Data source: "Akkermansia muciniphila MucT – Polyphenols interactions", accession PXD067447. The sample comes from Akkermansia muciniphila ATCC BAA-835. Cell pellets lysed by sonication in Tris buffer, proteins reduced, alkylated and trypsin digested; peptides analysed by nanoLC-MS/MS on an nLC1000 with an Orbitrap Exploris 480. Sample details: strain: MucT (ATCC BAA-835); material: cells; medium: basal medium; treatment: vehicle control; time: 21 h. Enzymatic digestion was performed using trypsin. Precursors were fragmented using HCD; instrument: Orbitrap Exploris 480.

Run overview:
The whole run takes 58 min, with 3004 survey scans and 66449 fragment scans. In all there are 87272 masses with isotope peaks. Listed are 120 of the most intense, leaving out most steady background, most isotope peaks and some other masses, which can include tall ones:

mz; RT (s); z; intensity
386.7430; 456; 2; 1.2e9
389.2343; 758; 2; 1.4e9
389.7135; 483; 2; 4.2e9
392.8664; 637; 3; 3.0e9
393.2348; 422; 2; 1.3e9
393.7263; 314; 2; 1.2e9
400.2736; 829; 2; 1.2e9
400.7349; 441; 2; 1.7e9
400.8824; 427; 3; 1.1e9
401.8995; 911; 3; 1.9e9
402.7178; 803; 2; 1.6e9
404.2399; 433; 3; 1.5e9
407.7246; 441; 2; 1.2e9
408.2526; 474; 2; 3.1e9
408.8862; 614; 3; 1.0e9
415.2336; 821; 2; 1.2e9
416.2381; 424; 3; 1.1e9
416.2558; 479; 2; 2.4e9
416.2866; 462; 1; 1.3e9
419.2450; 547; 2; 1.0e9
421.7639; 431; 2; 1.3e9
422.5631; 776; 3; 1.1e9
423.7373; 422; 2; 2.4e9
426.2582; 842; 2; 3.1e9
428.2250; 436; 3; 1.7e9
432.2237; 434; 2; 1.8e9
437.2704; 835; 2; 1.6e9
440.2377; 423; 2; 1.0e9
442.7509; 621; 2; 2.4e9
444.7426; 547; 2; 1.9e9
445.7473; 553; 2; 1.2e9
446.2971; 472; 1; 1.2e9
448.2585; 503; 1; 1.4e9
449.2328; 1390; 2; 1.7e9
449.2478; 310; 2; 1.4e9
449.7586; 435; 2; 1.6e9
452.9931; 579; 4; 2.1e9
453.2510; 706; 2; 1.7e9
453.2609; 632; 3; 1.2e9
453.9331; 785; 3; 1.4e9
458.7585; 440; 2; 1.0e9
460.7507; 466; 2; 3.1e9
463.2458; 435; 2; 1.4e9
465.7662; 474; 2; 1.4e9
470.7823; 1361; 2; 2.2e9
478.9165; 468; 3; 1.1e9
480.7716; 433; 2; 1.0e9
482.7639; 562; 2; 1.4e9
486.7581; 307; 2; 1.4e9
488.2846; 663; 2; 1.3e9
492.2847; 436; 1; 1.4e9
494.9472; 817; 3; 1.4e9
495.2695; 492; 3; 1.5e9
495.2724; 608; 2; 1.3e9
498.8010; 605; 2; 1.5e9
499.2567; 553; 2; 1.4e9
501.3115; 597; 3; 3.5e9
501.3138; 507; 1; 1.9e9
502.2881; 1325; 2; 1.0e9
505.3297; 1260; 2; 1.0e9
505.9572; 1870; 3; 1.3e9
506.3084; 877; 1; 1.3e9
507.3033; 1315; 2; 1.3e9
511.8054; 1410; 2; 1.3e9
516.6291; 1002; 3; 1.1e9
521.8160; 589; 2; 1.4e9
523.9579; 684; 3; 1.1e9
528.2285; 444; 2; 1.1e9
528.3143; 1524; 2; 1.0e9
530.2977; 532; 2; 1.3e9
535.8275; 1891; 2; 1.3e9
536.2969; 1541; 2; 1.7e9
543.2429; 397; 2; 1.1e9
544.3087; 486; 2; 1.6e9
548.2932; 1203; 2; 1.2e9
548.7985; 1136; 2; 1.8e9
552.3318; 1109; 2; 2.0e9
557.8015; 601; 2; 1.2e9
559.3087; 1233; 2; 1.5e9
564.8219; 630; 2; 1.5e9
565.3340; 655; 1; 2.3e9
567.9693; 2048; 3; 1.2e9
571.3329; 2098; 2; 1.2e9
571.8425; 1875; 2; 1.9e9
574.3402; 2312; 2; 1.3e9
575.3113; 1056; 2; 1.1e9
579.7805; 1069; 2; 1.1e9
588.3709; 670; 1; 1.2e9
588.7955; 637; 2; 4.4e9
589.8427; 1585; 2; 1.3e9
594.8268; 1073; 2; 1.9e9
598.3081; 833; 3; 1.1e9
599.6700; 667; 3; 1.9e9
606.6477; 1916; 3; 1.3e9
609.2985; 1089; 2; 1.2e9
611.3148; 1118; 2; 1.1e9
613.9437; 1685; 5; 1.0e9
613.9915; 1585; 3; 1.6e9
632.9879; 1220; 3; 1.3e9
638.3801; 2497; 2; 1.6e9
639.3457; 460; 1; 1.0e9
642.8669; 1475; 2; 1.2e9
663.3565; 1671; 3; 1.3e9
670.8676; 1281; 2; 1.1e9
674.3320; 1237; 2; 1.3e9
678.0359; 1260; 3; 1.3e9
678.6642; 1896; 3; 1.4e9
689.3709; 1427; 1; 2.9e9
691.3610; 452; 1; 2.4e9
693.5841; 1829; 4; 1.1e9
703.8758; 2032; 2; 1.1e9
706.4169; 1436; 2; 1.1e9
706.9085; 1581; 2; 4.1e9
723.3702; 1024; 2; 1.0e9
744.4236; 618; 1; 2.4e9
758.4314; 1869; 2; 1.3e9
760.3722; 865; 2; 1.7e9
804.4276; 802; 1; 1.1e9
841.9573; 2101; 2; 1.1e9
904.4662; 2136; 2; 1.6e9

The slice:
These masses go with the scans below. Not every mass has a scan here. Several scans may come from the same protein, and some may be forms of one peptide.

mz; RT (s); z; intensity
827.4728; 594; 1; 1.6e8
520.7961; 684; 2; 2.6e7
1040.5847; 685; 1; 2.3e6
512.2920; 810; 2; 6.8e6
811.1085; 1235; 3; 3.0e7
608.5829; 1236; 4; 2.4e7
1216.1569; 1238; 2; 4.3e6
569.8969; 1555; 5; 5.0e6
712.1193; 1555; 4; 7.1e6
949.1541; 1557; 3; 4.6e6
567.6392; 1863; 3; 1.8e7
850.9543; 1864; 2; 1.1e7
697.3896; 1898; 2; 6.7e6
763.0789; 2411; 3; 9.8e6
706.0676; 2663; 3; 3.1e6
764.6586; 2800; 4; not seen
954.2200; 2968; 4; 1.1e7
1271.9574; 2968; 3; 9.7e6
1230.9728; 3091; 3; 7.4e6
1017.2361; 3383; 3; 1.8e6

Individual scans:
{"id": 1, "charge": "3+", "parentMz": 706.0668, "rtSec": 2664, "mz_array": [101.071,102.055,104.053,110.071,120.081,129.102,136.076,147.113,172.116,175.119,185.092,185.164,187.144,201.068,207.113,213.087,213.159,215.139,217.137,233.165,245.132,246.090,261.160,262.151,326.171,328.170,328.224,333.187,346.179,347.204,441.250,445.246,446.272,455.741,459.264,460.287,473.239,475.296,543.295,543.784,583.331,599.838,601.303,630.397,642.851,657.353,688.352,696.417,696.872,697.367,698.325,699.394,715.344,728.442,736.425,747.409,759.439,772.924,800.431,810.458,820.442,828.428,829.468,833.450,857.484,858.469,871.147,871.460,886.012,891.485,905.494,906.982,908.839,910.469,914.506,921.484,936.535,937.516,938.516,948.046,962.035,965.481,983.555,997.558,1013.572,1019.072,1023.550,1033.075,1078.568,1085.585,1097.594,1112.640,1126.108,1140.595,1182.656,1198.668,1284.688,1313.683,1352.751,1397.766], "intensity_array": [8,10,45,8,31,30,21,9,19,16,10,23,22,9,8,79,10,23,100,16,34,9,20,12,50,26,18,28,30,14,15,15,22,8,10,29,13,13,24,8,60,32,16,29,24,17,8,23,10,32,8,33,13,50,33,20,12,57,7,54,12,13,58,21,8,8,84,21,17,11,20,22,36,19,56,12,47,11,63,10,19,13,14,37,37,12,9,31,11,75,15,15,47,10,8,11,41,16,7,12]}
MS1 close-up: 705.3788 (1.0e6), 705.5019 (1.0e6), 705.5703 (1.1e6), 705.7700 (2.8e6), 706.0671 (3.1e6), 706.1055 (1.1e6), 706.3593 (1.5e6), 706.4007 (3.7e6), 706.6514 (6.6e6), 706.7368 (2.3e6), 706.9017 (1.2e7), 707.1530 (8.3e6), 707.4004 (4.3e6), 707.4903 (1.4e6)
Potential peptides:
1. MITILFIGDVVGEPGRTAVK (prob. 0.99)
Protein: Metallophosphoesterase (Amuc_0072, B2ULC8)
Marked peaks: immonium E 102.055, immonium M 104.053, immonium F 120.081, y1-18 129.102, y1 147.113, a2 217.137, b2 245.132, b3-18 328.170, internal-ITI 328.224, b3 346.179, b4-18 441.250, b4 459.264, y13^2 642.851, y14^2 699.394, y7 728.442, y15^2 772.924, y16^2 829.468, y8 857.484, y17^2 886.012, b17-18^2 891.485, y9 914.506, y18^2 936.535, y10 1013.572, y11 1112.640, y13 1284.688, y14 1397.766

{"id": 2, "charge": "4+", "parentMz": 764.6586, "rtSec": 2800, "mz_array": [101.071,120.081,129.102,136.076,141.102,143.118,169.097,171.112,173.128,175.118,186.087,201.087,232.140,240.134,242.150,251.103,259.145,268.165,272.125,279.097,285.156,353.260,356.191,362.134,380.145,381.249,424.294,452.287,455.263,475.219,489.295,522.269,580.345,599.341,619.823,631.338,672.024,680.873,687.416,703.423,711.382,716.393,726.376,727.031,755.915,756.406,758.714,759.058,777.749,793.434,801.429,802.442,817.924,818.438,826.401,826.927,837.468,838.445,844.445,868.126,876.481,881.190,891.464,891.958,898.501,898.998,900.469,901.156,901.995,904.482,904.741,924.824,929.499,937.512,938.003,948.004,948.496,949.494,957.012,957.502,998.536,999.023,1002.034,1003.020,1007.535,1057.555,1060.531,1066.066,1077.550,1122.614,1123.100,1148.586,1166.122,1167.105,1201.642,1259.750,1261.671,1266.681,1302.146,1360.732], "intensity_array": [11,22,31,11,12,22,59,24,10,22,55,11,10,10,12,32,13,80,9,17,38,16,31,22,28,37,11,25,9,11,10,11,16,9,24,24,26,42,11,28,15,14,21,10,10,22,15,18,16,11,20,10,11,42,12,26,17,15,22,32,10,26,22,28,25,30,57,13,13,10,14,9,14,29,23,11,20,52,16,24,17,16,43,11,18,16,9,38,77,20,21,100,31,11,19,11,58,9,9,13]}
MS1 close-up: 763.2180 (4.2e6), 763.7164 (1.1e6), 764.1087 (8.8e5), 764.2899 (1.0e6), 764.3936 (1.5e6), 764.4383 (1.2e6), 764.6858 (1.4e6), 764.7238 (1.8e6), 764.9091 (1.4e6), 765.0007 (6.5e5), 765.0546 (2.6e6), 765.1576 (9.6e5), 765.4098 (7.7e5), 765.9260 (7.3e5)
Potential peptides: no confident match

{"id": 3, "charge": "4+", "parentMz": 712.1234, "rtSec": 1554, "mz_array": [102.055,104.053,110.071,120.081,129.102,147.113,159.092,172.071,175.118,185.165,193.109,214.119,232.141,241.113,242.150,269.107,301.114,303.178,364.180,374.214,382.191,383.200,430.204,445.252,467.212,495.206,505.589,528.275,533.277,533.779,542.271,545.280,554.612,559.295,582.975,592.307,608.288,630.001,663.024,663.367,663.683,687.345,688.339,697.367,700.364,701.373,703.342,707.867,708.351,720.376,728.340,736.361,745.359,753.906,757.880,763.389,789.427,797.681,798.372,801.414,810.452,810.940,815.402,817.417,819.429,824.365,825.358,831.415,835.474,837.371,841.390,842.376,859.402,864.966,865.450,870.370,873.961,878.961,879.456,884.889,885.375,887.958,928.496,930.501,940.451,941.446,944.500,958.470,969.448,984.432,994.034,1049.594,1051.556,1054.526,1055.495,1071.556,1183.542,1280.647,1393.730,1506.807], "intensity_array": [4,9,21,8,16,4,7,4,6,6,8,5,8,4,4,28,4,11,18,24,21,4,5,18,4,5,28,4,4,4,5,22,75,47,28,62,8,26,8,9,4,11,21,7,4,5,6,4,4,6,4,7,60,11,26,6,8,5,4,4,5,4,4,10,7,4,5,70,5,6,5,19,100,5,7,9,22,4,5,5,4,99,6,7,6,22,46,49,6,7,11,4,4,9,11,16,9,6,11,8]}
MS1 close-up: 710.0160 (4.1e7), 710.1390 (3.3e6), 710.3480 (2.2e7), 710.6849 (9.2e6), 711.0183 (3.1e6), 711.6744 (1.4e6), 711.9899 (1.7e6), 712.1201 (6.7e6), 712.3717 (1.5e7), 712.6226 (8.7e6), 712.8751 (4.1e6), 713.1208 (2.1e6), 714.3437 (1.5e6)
Potential peptides:
1. HMLPELKREHGADFIIVNGENAAAGR (prob. 0.90)
Protein: Metallophosphoesterase (Amuc_0072, B2ULC8)
Marked peaks: immonium E 102.055, immonium M 104.053, immonium H 110.071, immonium F 120.081, internal-NG 172.071, y1 175.118, internal-VN 214.119, y2 232.141, a2 241.113, b2 269.107, internal-NGE 301.114, y3 303.178, b3-18 364.180, y4 374.214, b3 382.191, y9^2 430.204, y5 445.252, b13^3 505.589, y6-17 542.271, b14^3 554.612, y6 559.295, b15^3 592.307, b5 608.288, b16^3 630.001, b17^3 663.024, y7 688.339, b12^2 700.364, p-17^4 707.867, y8 745.359, b13^2 757.880, b14^2 831.415, y9-18 841.390, y9-17 842.376, y9 859.402, b15^2 887.958, y10-18 940.451, y10-17 941.446, b16^2 944.500, y10 958.470, b17^2 994.034, y11-17 1054.526, y11 1071.556

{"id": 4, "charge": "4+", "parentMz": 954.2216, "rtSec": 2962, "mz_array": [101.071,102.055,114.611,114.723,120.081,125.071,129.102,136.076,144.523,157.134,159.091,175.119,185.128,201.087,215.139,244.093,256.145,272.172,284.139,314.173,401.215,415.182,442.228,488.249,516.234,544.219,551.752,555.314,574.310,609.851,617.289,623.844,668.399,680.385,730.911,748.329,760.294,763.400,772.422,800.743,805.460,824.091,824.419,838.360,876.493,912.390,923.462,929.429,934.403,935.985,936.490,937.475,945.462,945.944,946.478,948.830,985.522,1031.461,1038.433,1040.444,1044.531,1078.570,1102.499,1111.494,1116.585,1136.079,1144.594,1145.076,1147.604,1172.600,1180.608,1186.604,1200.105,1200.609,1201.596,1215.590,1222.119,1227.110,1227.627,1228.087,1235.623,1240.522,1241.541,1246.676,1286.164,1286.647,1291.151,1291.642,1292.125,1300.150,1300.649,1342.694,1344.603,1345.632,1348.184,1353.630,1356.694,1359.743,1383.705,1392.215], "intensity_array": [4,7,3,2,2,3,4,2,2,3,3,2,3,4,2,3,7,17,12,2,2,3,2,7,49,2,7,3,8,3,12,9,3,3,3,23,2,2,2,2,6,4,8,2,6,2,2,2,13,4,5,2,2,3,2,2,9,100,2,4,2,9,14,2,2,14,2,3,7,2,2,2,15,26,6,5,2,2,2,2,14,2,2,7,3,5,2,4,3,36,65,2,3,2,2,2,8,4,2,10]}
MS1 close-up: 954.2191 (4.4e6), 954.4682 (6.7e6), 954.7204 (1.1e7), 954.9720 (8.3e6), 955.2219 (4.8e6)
Potential peptides:
1. LAQELLHAGVDVITTGDHVWDQAELAPWMESEPR (prob. 0.99)
Protein: Metallophosphoesterase (Amuc_0072, B2ULC8)
Marked peaks: immonium Q 101.071, immonium E 102.055, a2 157.134, immonium W 159.091, y1 175.119, b2 185.128, internal-AE 201.087, internal-IT 215.139, internal-DQ 244.093, internal-PW-28 256.145, y2 272.172, internal-PW 284.139, internal-VDV 314.173, y3 401.215, internal-PWM 415.182, b4 442.228, y4 488.249, y8^2 516.234, internal-PWME 544.219, y9^2 551.752, b5 555.314, b11^2 574.310, y5 617.289, b12^2 623.844, b6 668.399, b13^2 680.385, b14^2 730.911, y6 748.329, internal-PWMESE 760.294, b15-18^2 772.422, b7 805.460, b23^3 824.091, b23^3 iso1 824.419, b8 876.493, y7 934.403, b18^2 935.985, b18^2 iso1 936.490, b19^2 985.522, y8 1031.461, b20^2 1078.570, y9 1102.499, b21^2 1136.079, b11 1147.604, b22^2 1200.105, b22^2 iso1 1200.609, y10 1215.590, b23-17^2 1227.110, b23^2 1235.623, b12 1246.676, b24-18^2 1291.151, b24-17^2 1291.642, b24^2 1300.150, b24^2 iso1 1300.649, b25-17^2 1348.184, b25^2 1356.694, b26-17^2 1383.705, b26^2 1392.215

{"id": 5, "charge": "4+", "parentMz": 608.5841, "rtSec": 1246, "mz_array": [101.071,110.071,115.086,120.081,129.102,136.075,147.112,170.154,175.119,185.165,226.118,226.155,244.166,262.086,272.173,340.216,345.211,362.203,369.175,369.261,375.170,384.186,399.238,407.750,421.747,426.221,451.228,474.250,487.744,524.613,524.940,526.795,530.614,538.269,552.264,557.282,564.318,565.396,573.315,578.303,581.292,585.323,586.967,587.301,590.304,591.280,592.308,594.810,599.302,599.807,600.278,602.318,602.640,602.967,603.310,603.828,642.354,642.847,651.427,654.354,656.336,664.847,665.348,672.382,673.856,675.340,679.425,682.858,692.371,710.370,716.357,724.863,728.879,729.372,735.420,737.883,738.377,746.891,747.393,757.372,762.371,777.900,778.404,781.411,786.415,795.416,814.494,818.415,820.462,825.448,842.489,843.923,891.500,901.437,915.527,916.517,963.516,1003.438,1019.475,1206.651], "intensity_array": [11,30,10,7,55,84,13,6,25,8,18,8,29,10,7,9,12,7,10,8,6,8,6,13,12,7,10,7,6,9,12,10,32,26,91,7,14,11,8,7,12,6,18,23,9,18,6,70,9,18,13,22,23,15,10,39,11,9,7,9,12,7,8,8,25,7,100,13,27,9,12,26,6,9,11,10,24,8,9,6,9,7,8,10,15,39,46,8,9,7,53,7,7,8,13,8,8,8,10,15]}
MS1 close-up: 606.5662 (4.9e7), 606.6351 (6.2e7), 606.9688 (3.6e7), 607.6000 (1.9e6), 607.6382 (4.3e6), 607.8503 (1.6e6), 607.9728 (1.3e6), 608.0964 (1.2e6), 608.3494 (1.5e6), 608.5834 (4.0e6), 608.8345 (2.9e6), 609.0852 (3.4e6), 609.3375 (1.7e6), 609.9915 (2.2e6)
Potential peptides:
1. VLRPVNYPQGTPGHGSVVVETPK (prob. 0.99)
Protein: Metallophosphoesterase (Amuc_0072, B2ULC8)
Marked peaks: immonium Q 101.071, immonium H 110.071, y1-18 129.102, immonium Y 136.075, y1 147.112, a2 185.165, internal-PQ 226.118, y2-18 226.155, y2 244.166, b6^2 340.216, y3 345.211, b3 369.261, internal-PQGT 384.186, b7^2 421.747, y4 474.250, y10^2 526.795, y16^3 530.614, y5 573.315, y12^2 603.828, a6 651.427, y13^2 654.354, y6 672.382, y14-18^2 673.856, b6 679.425, y14^2 682.858, y15-18^2 737.883, y15-17^2 738.377, y15^2 746.891, y15^2 iso1 747.393, b15-18^2 778.404, y16-18^2 786.415, y16^2 795.416, a7 814.494, b7 842.489, y9 915.527, y12 1206.651

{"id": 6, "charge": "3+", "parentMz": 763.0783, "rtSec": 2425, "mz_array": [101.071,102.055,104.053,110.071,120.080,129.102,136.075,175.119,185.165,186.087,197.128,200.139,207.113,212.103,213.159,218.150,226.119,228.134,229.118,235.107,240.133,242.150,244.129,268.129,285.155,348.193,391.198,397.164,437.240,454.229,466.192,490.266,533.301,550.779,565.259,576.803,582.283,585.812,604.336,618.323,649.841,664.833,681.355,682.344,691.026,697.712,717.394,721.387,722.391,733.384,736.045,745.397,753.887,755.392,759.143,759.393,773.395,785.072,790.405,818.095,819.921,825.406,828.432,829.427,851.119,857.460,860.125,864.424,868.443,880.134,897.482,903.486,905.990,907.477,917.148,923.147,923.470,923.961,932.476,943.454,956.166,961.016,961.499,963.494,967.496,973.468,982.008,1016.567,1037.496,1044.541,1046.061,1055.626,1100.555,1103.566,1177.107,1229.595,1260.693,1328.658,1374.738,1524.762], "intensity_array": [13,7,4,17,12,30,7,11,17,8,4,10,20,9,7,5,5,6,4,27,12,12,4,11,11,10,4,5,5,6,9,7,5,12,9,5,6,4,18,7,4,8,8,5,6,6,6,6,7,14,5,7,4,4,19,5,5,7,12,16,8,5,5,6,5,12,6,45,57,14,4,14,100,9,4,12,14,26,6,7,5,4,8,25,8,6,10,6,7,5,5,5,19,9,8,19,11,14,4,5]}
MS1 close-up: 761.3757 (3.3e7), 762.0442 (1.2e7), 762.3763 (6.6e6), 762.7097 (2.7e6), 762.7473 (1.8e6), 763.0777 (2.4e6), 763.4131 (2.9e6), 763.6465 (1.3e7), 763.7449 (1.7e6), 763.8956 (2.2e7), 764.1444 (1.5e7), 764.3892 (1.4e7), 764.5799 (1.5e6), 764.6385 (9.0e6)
Potential peptides:
1. SFIQPPLENPFLISEAEAKR selected as M+1 (prob. 0.99)
Protein: Metallophosphoesterase (Amuc_0072, B2ULC8)
Marked peaks: immonium Q 101.071, immonium E 102.055, immonium F 120.080, y1 175.119, a2 207.113, b2 235.107, b3 348.193, internal-PPLE 437.240, internal-PLEN 454.229, y7 790.405, y15^2 857.460, y16-17^2 897.482, y8 903.486, y16^2 905.990, y17-18^2 961.016, y17-17^2 961.499, y9 1016.567, y11 1260.693, y12 1374.738

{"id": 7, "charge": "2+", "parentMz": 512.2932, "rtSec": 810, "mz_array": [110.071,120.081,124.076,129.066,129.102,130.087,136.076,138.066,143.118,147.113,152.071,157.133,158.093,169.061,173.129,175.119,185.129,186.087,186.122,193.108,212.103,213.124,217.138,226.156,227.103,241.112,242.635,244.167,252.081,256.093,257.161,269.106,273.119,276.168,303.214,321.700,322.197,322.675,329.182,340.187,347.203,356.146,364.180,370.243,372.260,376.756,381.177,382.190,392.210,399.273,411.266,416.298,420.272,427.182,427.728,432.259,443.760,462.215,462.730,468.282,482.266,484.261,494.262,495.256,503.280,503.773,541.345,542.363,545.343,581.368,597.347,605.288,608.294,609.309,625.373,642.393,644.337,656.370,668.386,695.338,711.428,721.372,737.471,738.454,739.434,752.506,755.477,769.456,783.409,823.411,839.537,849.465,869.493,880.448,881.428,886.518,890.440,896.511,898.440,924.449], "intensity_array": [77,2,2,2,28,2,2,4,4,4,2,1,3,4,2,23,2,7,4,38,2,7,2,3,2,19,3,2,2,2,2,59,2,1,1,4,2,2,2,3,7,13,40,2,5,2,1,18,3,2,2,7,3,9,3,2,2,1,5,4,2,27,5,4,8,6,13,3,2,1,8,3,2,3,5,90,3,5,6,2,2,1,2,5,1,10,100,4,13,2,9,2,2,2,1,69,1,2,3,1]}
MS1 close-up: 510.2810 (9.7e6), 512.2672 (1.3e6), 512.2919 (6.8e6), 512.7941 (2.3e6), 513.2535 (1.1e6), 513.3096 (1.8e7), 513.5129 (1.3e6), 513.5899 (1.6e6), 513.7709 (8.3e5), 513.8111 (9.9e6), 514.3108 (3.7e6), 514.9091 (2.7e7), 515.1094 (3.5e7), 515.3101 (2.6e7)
Compared with scan 3, this peptide measures about 1821.89 Da lighter. The peaks in common include scan 3's b2, b3 and y1.
Potential peptides:
1. HMLPELKR (prob. 0.99)
Protein: Metallophosphoesterase (Amuc_0072, B2ULC8)
Marked peaks: immonium H 110.071, y1-17 158.093, y1 175.119, internal-PE 227.103, a2 241.112, b2 269.106, y2 303.214, y5^2 321.700, internal-LPE 340.187, b3-18 364.180, b3 382.190, y3-17 399.273, y3 416.298, y7^2 443.760, internal-PELK 468.282, p-17^2 503.773, y4 545.343, y5 642.393, b6 721.372, y6-18 737.471, y6-17 738.454, y6 755.477, b7 849.465, y7-17 869.493, y7 886.518

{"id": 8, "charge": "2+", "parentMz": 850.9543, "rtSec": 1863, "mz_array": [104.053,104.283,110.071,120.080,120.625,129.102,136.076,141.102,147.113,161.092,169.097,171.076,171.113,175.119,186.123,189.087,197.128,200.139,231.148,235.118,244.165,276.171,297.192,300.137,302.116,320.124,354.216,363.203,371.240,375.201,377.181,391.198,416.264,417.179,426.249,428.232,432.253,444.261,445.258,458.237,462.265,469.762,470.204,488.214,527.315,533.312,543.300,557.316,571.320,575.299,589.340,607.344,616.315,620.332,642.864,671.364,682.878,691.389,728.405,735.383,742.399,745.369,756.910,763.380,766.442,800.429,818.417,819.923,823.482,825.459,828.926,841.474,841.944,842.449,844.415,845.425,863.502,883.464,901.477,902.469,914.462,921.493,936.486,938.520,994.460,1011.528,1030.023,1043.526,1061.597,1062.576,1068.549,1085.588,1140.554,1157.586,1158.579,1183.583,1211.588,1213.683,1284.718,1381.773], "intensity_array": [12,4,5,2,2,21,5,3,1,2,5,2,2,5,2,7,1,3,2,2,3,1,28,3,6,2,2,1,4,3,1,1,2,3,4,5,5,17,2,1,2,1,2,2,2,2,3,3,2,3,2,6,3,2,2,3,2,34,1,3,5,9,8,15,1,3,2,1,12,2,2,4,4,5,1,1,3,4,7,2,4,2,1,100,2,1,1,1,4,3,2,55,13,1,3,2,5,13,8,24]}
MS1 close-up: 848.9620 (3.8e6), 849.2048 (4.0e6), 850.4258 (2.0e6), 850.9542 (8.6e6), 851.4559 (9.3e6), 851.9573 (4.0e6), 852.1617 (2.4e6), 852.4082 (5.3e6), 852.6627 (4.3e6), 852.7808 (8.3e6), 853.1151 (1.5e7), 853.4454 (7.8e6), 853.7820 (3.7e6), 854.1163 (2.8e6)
Potential peptides:
1. TSMPAKFPVANWPVR (prob. 0.99)
Protein: Metallophosphoesterase (Amuc_0072, B2ULC8)
Marked peaks: immonium M 104.053, immonium F 120.080, internal-PA-28 141.102, a2 161.092, internal-PA 169.097, b2-18 171.076, internal-VA 171.113, y1 175.119, b2 189.087, internal-PV 197.128, internal-AK 200.139, internal-KF 276.171, internal-PAK 297.192, internal-MPA 300.137, b3-18 302.116, b3 320.124, y3-17 354.216, y3 371.240, b4 417.179, internal-MPAK 428.232, internal-PAKF 444.261, y8^2 469.762, b5-18 470.204, b5 488.214, y9^2 543.300, y4 557.316, y10^2 607.344, b6 616.315, y11^2 642.864, y5 671.364, y12-17^2 682.878, y12^2 691.389, a7 735.383, y6 742.399, b7-18 745.369, y13^2 756.910, b7 763.380, y14^2 800.429, y7 841.474, p-18^2 841.944, p-18^2 iso1 842.449, y8-17 921.493, y8 938.520, y9 1085.588, y10 1213.683, y11 1284.718, y12 1381.773

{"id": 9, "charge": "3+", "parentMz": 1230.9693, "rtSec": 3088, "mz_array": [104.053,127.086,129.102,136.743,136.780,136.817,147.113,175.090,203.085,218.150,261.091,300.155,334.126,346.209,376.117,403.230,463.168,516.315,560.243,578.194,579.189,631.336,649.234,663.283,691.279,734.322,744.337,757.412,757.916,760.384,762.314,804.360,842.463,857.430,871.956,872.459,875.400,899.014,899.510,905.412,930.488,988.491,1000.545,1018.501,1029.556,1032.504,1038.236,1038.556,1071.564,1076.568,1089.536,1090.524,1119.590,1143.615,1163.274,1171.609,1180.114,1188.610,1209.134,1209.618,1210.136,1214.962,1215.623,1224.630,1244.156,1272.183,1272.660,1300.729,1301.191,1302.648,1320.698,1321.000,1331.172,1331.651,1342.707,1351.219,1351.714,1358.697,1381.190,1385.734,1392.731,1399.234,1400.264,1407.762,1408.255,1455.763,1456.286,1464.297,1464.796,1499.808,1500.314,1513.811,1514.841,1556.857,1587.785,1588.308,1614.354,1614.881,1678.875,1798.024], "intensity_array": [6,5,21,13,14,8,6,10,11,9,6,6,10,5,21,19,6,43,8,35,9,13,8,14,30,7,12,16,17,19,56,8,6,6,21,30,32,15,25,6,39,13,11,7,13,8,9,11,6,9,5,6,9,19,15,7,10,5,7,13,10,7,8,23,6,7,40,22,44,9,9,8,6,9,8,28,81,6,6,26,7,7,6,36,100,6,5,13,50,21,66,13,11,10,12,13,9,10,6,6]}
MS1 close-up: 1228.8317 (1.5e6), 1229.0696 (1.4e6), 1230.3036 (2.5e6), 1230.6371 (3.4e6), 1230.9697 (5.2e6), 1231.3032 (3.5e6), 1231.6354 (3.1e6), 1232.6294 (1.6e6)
Potential peptides: no confident match
Some peaks fit a peptide that may have been co-isolated: AMMEDIAILTGGKCITEDLGIKLENVGIEDLGQAK/3 at m/z 1230.30, with y1 147.113, b2 203.085, y2 218.150, b3 334.126, y3 346.209, y4 403.230, b4 463.168, y5 516.315, b5 578.194, y6 631.336, b6 691.279, y7 760.384, b7 762.314, b8 875.400, y9 930.488, y10 1029.556, b10 1089.536, y13 1385.734

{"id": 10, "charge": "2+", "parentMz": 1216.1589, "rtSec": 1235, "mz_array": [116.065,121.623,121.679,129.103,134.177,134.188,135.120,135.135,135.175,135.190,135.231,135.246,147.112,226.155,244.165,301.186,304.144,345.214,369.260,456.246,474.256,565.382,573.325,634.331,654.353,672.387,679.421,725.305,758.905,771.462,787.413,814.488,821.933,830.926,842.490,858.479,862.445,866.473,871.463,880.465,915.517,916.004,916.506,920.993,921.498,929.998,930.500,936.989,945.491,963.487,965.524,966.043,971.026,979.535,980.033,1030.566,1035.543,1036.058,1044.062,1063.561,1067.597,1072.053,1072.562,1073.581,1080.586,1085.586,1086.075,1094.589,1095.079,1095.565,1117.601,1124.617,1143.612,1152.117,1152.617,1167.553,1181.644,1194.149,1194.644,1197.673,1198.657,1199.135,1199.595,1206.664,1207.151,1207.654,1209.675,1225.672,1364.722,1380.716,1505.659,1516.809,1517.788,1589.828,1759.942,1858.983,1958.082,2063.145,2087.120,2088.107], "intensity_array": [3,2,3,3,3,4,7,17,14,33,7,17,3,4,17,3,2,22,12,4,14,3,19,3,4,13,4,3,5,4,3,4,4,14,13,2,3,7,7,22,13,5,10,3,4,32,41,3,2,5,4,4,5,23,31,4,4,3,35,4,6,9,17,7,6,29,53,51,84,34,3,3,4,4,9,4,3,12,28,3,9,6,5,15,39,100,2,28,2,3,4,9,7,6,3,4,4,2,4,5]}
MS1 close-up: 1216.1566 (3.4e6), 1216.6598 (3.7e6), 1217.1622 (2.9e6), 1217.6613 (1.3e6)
Same neutral mass as scan 5, at another charge and at about the same time. Shared peaks include that scan's y2, y3, y4, y5, y6, y9, y12 and y13^2.
Potential peptides:
1. VLRPVNYPQGTPGHGSVVVETPK (prob. 0.99)
Protein: Metallophosphoesterase (Amuc_0072, B2ULC8)
Marked peaks: y1-18 129.103, y1 147.112, y2-18 226.155, y2 244.165, y3 345.214, b3 369.260, y4-18 456.246, y4 474.256, b5 565.382, y5 573.325, y13^2 654.353, y6 672.387, b6 679.421, b14^2 758.905, y7 771.462, b15^2 787.413, a7 814.488, b16-18^2 821.933, b16^2 830.926, b7 842.490, y8 858.479, b17-18^2 871.463, b17^2 880.465, y9 915.517, b18-18^2 920.993, b18-17^2 921.498, b18^2 929.998, b18^2 iso1 930.500, b19-17^2 971.026, b19^2 979.535, b19^2 iso1 980.033, y10-17 1035.543, b20^2 1044.062, b9 1067.597, b21-18^2 1085.586, b21-17^2 1086.075, b21^2 1094.589, b10 1124.617, a11 1197.673, y12 1206.664, p-18^2 1207.151, p-17^2 1207.654, b11 1225.672, y14 1364.722, b14 1516.809, y16 1589.828, b17 1759.942, b18 1858.983, b19 1958.082, b20 2087.120, b20 iso1 2088.107

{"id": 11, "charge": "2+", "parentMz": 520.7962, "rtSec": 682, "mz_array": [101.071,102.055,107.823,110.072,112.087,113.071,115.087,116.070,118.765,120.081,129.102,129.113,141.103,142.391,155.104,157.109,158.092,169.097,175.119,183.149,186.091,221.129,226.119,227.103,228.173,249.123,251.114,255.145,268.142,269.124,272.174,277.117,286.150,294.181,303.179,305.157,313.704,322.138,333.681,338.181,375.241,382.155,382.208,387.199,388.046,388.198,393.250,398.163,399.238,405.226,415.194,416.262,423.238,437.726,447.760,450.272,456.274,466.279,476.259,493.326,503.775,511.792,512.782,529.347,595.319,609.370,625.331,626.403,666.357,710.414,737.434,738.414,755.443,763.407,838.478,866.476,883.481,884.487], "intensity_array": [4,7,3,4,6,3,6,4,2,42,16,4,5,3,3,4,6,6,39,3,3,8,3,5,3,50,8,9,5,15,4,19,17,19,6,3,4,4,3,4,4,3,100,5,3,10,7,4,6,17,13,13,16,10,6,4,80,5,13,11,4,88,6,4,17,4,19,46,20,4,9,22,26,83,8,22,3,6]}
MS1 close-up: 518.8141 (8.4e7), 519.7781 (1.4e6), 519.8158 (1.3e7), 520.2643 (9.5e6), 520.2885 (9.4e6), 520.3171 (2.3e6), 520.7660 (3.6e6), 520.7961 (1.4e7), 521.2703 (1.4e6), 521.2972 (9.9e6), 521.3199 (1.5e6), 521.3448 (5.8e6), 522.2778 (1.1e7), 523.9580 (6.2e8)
Potential peptides:
1. EREPILQR (prob. 0.85)
2. EREPIIQR (prob. 0.10)
The I/L forms fit the peaks equally well.
Protein: Metallophosphoesterase (Amuc_0072, B2ULC8)
Marked peaks (top candidate): immonium Q 101.071, a1 102.055, immonium R-17 112.087, immonium R 129.113, y1-18 157.109, y1-17 158.092, y1 175.119, internal-EP 227.103, b2-18 268.142, b2-17 269.124, b2 286.150, y2 303.179, y5^2 313.704, a3 387.199, b3-17 398.163, y3-17 399.238, b3 415.194, y3 416.262, y7-17^2 447.760, y7^2 456.274, p-18^2 511.792, y4 529.347, y5-17 609.370, b5 625.331, y5 626.403, y6-18 737.434, b6 738.414, y6 755.443, a7 838.478, b7 866.476

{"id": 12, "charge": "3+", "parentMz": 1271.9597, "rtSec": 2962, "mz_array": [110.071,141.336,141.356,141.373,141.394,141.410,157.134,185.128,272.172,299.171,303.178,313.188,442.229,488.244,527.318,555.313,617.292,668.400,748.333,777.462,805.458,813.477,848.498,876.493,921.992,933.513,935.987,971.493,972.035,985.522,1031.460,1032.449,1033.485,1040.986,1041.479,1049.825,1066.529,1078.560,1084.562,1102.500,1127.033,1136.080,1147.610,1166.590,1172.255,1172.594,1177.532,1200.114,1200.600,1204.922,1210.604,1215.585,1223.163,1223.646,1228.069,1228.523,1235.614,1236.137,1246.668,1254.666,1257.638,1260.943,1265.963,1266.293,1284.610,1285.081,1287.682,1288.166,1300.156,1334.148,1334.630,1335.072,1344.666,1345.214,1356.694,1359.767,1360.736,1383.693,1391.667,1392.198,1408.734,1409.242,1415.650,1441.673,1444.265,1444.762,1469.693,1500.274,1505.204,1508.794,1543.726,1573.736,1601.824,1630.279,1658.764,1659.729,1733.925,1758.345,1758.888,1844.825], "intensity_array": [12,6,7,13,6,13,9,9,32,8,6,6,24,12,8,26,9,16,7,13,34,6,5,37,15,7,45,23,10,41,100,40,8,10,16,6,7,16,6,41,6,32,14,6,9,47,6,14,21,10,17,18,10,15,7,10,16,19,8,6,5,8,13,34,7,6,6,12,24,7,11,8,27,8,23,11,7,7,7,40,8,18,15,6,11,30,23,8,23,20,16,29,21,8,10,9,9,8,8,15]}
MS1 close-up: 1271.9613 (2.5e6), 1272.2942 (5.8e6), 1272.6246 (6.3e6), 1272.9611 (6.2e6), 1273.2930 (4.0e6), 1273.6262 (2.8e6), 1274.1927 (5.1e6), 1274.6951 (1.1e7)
The same neutral mass as scan 4, in a different charge state and at about the same time. Shared peaks include that scan's b26^2, y2, y4, y5, y6, y8, y9 and y10.
Potential peptides:
1. LAQELLHAGVDVITTGDHVWDQAELAPWMESEPR (prob. 0.99)
Protein: Metallophosphoesterase (Amuc_0072, B2ULC8)
Marked peaks: immonium H 110.071, a2 157.134, b2 185.128, y2 272.172, b3 313.188, b4 442.229, y4 488.244, a5 527.318, b5 555.313, y5 617.292, b6 668.400, y6 748.333, a7 777.462, b7 805.458, a8 848.498, b8 876.493, b9 933.513, b18^2 935.987, b19^2 985.522, y8 1031.460, y17^2 1040.986, y17^2 iso1 1041.479, b20^2 1078.560, y9 1102.500, b21^2 1136.080, b11 1147.610, y20^2 1177.532, b22^2 1200.114, y10 1215.585, y21^2 1228.069, b23^2 1235.614, b12 1246.668, p-18^3 1265.963, p-17^3 1266.293, y22^2 1284.610, b24^2 1300.156, y23^2 1334.148, b25^2 1356.694, b13 1359.767, b26-17^2 1383.693, y24^2 1391.667, b26^2 1392.198, y12 1415.650, y26^2 1469.693, y27^2 1505.204, y13 1543.726, y28^2 1573.736, y29^2 1630.279, y14 1658.764, b17 1733.925, y15 1844.825

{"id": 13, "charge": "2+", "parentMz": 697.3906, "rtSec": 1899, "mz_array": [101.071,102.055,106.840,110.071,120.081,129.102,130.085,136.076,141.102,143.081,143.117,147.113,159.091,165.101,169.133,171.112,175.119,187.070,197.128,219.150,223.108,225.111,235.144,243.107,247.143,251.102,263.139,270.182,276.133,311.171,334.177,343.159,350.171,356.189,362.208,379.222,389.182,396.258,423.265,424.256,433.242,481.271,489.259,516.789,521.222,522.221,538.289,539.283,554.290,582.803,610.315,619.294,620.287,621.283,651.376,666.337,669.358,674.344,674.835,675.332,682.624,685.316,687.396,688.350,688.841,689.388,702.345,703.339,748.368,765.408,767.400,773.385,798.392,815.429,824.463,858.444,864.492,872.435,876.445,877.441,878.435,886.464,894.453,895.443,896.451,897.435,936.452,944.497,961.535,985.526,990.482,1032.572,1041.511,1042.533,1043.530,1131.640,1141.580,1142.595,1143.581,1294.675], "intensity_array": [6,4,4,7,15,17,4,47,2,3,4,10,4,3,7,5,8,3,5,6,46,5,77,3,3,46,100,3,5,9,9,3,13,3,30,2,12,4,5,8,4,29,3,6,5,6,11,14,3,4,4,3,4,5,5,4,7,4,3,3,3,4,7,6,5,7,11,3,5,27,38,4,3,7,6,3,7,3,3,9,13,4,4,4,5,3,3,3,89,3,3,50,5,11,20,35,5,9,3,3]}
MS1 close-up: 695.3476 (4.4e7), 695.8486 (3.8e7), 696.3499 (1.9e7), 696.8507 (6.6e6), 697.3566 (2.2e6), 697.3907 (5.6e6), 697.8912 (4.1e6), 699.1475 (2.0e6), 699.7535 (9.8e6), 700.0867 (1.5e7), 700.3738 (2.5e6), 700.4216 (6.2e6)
Potential peptides:
1. VYVAPVNIDYIK (prob. 0.99)
Protein: DUF3313 domain-containing protein (Amuc_1105, B2UR46)
Marked peaks: y1-18 129.102, y1-17 130.085, immonium Y 136.076, internal-VA-28 143.117, y1 147.113, internal-PV-28 169.133, internal-VA 171.112, internal-PV 197.128, a2 235.144, b2 263.139, internal-PVN 311.171, internal-YVA 334.177, internal-NID 343.159, b3 362.208, y3 423.265, internal-PVNI 424.256, b4 433.242, y8^2 481.271, y9^2 516.789, y4 538.289, internal-PVNID 539.283, y5 651.376, internal-PVNIDY 702.345, y6 765.408, y7 864.492, y8-17 944.497, y8 961.535, y9 1032.572, y10 1131.640

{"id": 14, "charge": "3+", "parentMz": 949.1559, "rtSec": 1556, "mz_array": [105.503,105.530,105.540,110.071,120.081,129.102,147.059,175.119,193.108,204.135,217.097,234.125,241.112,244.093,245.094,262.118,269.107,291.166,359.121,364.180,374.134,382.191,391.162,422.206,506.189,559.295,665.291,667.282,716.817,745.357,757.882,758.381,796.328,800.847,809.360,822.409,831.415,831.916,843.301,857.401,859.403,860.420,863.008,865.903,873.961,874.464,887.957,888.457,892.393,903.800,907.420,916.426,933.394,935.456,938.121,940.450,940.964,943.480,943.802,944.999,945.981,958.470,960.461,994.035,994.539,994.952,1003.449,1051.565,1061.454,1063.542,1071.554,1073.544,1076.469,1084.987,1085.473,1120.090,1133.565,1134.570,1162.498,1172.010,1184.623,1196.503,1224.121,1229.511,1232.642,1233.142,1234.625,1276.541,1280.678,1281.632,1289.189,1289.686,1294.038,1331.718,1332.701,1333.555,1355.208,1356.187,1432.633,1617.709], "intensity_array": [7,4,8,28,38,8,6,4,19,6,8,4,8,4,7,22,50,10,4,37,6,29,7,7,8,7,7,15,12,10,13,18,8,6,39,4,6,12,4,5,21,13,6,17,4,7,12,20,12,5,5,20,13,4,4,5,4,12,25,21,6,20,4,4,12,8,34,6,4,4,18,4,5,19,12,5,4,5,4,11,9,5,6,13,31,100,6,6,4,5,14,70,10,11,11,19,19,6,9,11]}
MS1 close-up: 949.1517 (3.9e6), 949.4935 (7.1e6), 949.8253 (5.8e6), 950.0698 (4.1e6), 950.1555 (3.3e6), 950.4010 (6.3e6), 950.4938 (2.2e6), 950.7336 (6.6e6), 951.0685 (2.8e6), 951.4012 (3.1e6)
The same neutral mass as scan 3, at another charge and at about the same time. Shared peaks include scan 3's b15^2, b17^2, y1, y6, y8, y9, y10 and y11.
Potential peptides:
1. HMLPELKREHGADFIIVNGENAAAGR (prob. 0.90)
Protein: Metallophosphoesterase (Amuc_0072, B2ULC8)
Marked peaks: immonium H 110.071, immonium F 120.081, y1 175.119, a2 241.112, internal-GAD 244.093, b2 269.107, b3-18 364.180, b3 382.191, internal-GADF 391.162, y6 559.295, y8 745.357, b13^2 757.882, b13^2 iso1 758.381, b14-18^2 822.409, b14^2 831.415, y9 859.403, b15^2 887.957, b15^2 iso1 888.457, p-17^3 943.480, y10 958.470, b17^2 994.035, y11 1071.554, y23-17^2 1224.121, y23^2 1232.642, y24-17^2 1280.678, y24^2 1289.189, y13 1331.718

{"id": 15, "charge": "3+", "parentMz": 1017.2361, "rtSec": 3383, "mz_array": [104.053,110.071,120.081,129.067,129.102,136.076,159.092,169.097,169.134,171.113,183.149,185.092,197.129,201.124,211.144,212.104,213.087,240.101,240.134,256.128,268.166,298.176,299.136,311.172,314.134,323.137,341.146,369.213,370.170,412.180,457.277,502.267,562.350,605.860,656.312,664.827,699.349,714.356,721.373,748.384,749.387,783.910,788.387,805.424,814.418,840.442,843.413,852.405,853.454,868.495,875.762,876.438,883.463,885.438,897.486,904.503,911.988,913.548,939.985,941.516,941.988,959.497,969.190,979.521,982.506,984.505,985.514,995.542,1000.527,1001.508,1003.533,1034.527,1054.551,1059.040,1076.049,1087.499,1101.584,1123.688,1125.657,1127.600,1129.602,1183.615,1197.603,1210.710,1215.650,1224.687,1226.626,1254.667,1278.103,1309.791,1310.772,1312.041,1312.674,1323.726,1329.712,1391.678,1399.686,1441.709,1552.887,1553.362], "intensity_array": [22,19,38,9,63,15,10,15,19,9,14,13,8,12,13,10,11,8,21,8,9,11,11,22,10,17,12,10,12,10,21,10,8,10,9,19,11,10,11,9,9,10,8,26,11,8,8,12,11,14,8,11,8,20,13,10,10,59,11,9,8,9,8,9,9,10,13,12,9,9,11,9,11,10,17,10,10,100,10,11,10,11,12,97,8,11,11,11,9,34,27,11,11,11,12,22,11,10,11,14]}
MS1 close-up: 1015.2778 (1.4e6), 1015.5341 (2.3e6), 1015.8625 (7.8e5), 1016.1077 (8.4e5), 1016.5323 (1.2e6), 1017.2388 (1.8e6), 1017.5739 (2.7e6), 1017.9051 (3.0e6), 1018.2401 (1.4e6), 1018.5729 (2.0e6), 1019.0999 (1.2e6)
Potential peptides:
1. LKPTDVGGNIMSDLVSLVSPLPGTSLILGR (prob. 0.90)
Protein: DUF3313 domain-containing protein (Amuc_1105, B2UR46)
Marked peaks: immonium M 104.053, internal-PGT 256.128, internal-LPG 268.166, internal-SPL 298.176, internal-PTD 314.134, internal-LPGT 369.213, y9^2 457.277, y11^2 562.350, y12^2 605.860, b13-17^2 656.312, b13^2 664.827, b14^2 721.373, b16-18^2 805.424, b16^2 814.418, b18-17^2 911.988, y9 913.548, b10 995.542, b20-18^2 1003.533, y11 1123.688, y12 1210.710, y13 1309.791, b14 1441.709

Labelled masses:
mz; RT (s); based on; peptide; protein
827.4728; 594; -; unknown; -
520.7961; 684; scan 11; EREPILQR; Metallophosphoesterase (B2ULC8)
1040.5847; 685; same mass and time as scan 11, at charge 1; EREPILQR; Metallophosphoesterase (B2ULC8)
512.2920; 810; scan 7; HMLPELKR; Metallophosphoesterase (B2ULC8)
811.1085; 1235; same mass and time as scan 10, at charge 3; VLRPVNYPQGTPGHGSVVVETPK; Metallophosphoesterase (B2ULC8)
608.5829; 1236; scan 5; VLRPVNYPQGTPGHGSVVVETPK; Metallophosphoesterase (B2ULC8)
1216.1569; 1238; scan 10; VLRPVNYPQGTPGHGSVVVETPK; Metallophosphoesterase (B2ULC8)
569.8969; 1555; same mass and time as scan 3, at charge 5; HMLPELKREHGADFIIVNGENAAAGR; Metallophosphoesterase (B2ULC8)
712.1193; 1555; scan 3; HMLPELKREHGADFIIVNGENAAAGR; Metallophosphoesterase (B2ULC8)
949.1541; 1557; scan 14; HMLPELKREHGADFIIVNGENAAAGR; Metallophosphoesterase (B2ULC8)
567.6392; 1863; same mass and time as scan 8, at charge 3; TSMPAKFPVANWPVR; Metallophosphoesterase (B2ULC8)
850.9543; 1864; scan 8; TSMPAKFPVANWPVR; Metallophosphoesterase (B2ULC8)
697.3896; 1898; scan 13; VYVAPVNIDYIK; DUF3313 domain-containing protein (B2UR46)
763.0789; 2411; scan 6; SFIQPPLENPFLISEAEAKR selected as M+1; Metallophosphoesterase (B2ULC8)
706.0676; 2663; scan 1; MITILFIGDVVGEPGRTAVK; Metallophosphoesterase (B2ULC8)
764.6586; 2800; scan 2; unknown; -
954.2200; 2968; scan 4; LAQELLHAGVDVITTGDHVWDQAELAPWMESEPR; Metallophosphoesterase (B2ULC8)
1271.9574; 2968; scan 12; LAQELLHAGVDVITTGDHVWDQAELAPWMESEPR; Metallophosphoesterase (B2ULC8)
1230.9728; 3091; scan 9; unknown; -
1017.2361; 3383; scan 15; LKPTDVGGNIMSDLVSLVSPLPGTSLILGR; DUF3313 domain-containing protein (B2UR46)

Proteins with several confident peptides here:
- Scans 1, 3, 4, 5, 6, 7, 8, 10, 11, 12 and 14: 8 peptides of Metallophosphoesterase (Amuc_0072, B2ULC8). These scans cover residues 1-46, 52-108, 120-139, 213-220 and 223-237 of its 267 residues.
- Scans 13 and 15: 2 peptides of DUF3313 domain-containing protein (Amuc_1105, B2UR46). These scans cover residues 40-51 and 110-139 of its 219 residues.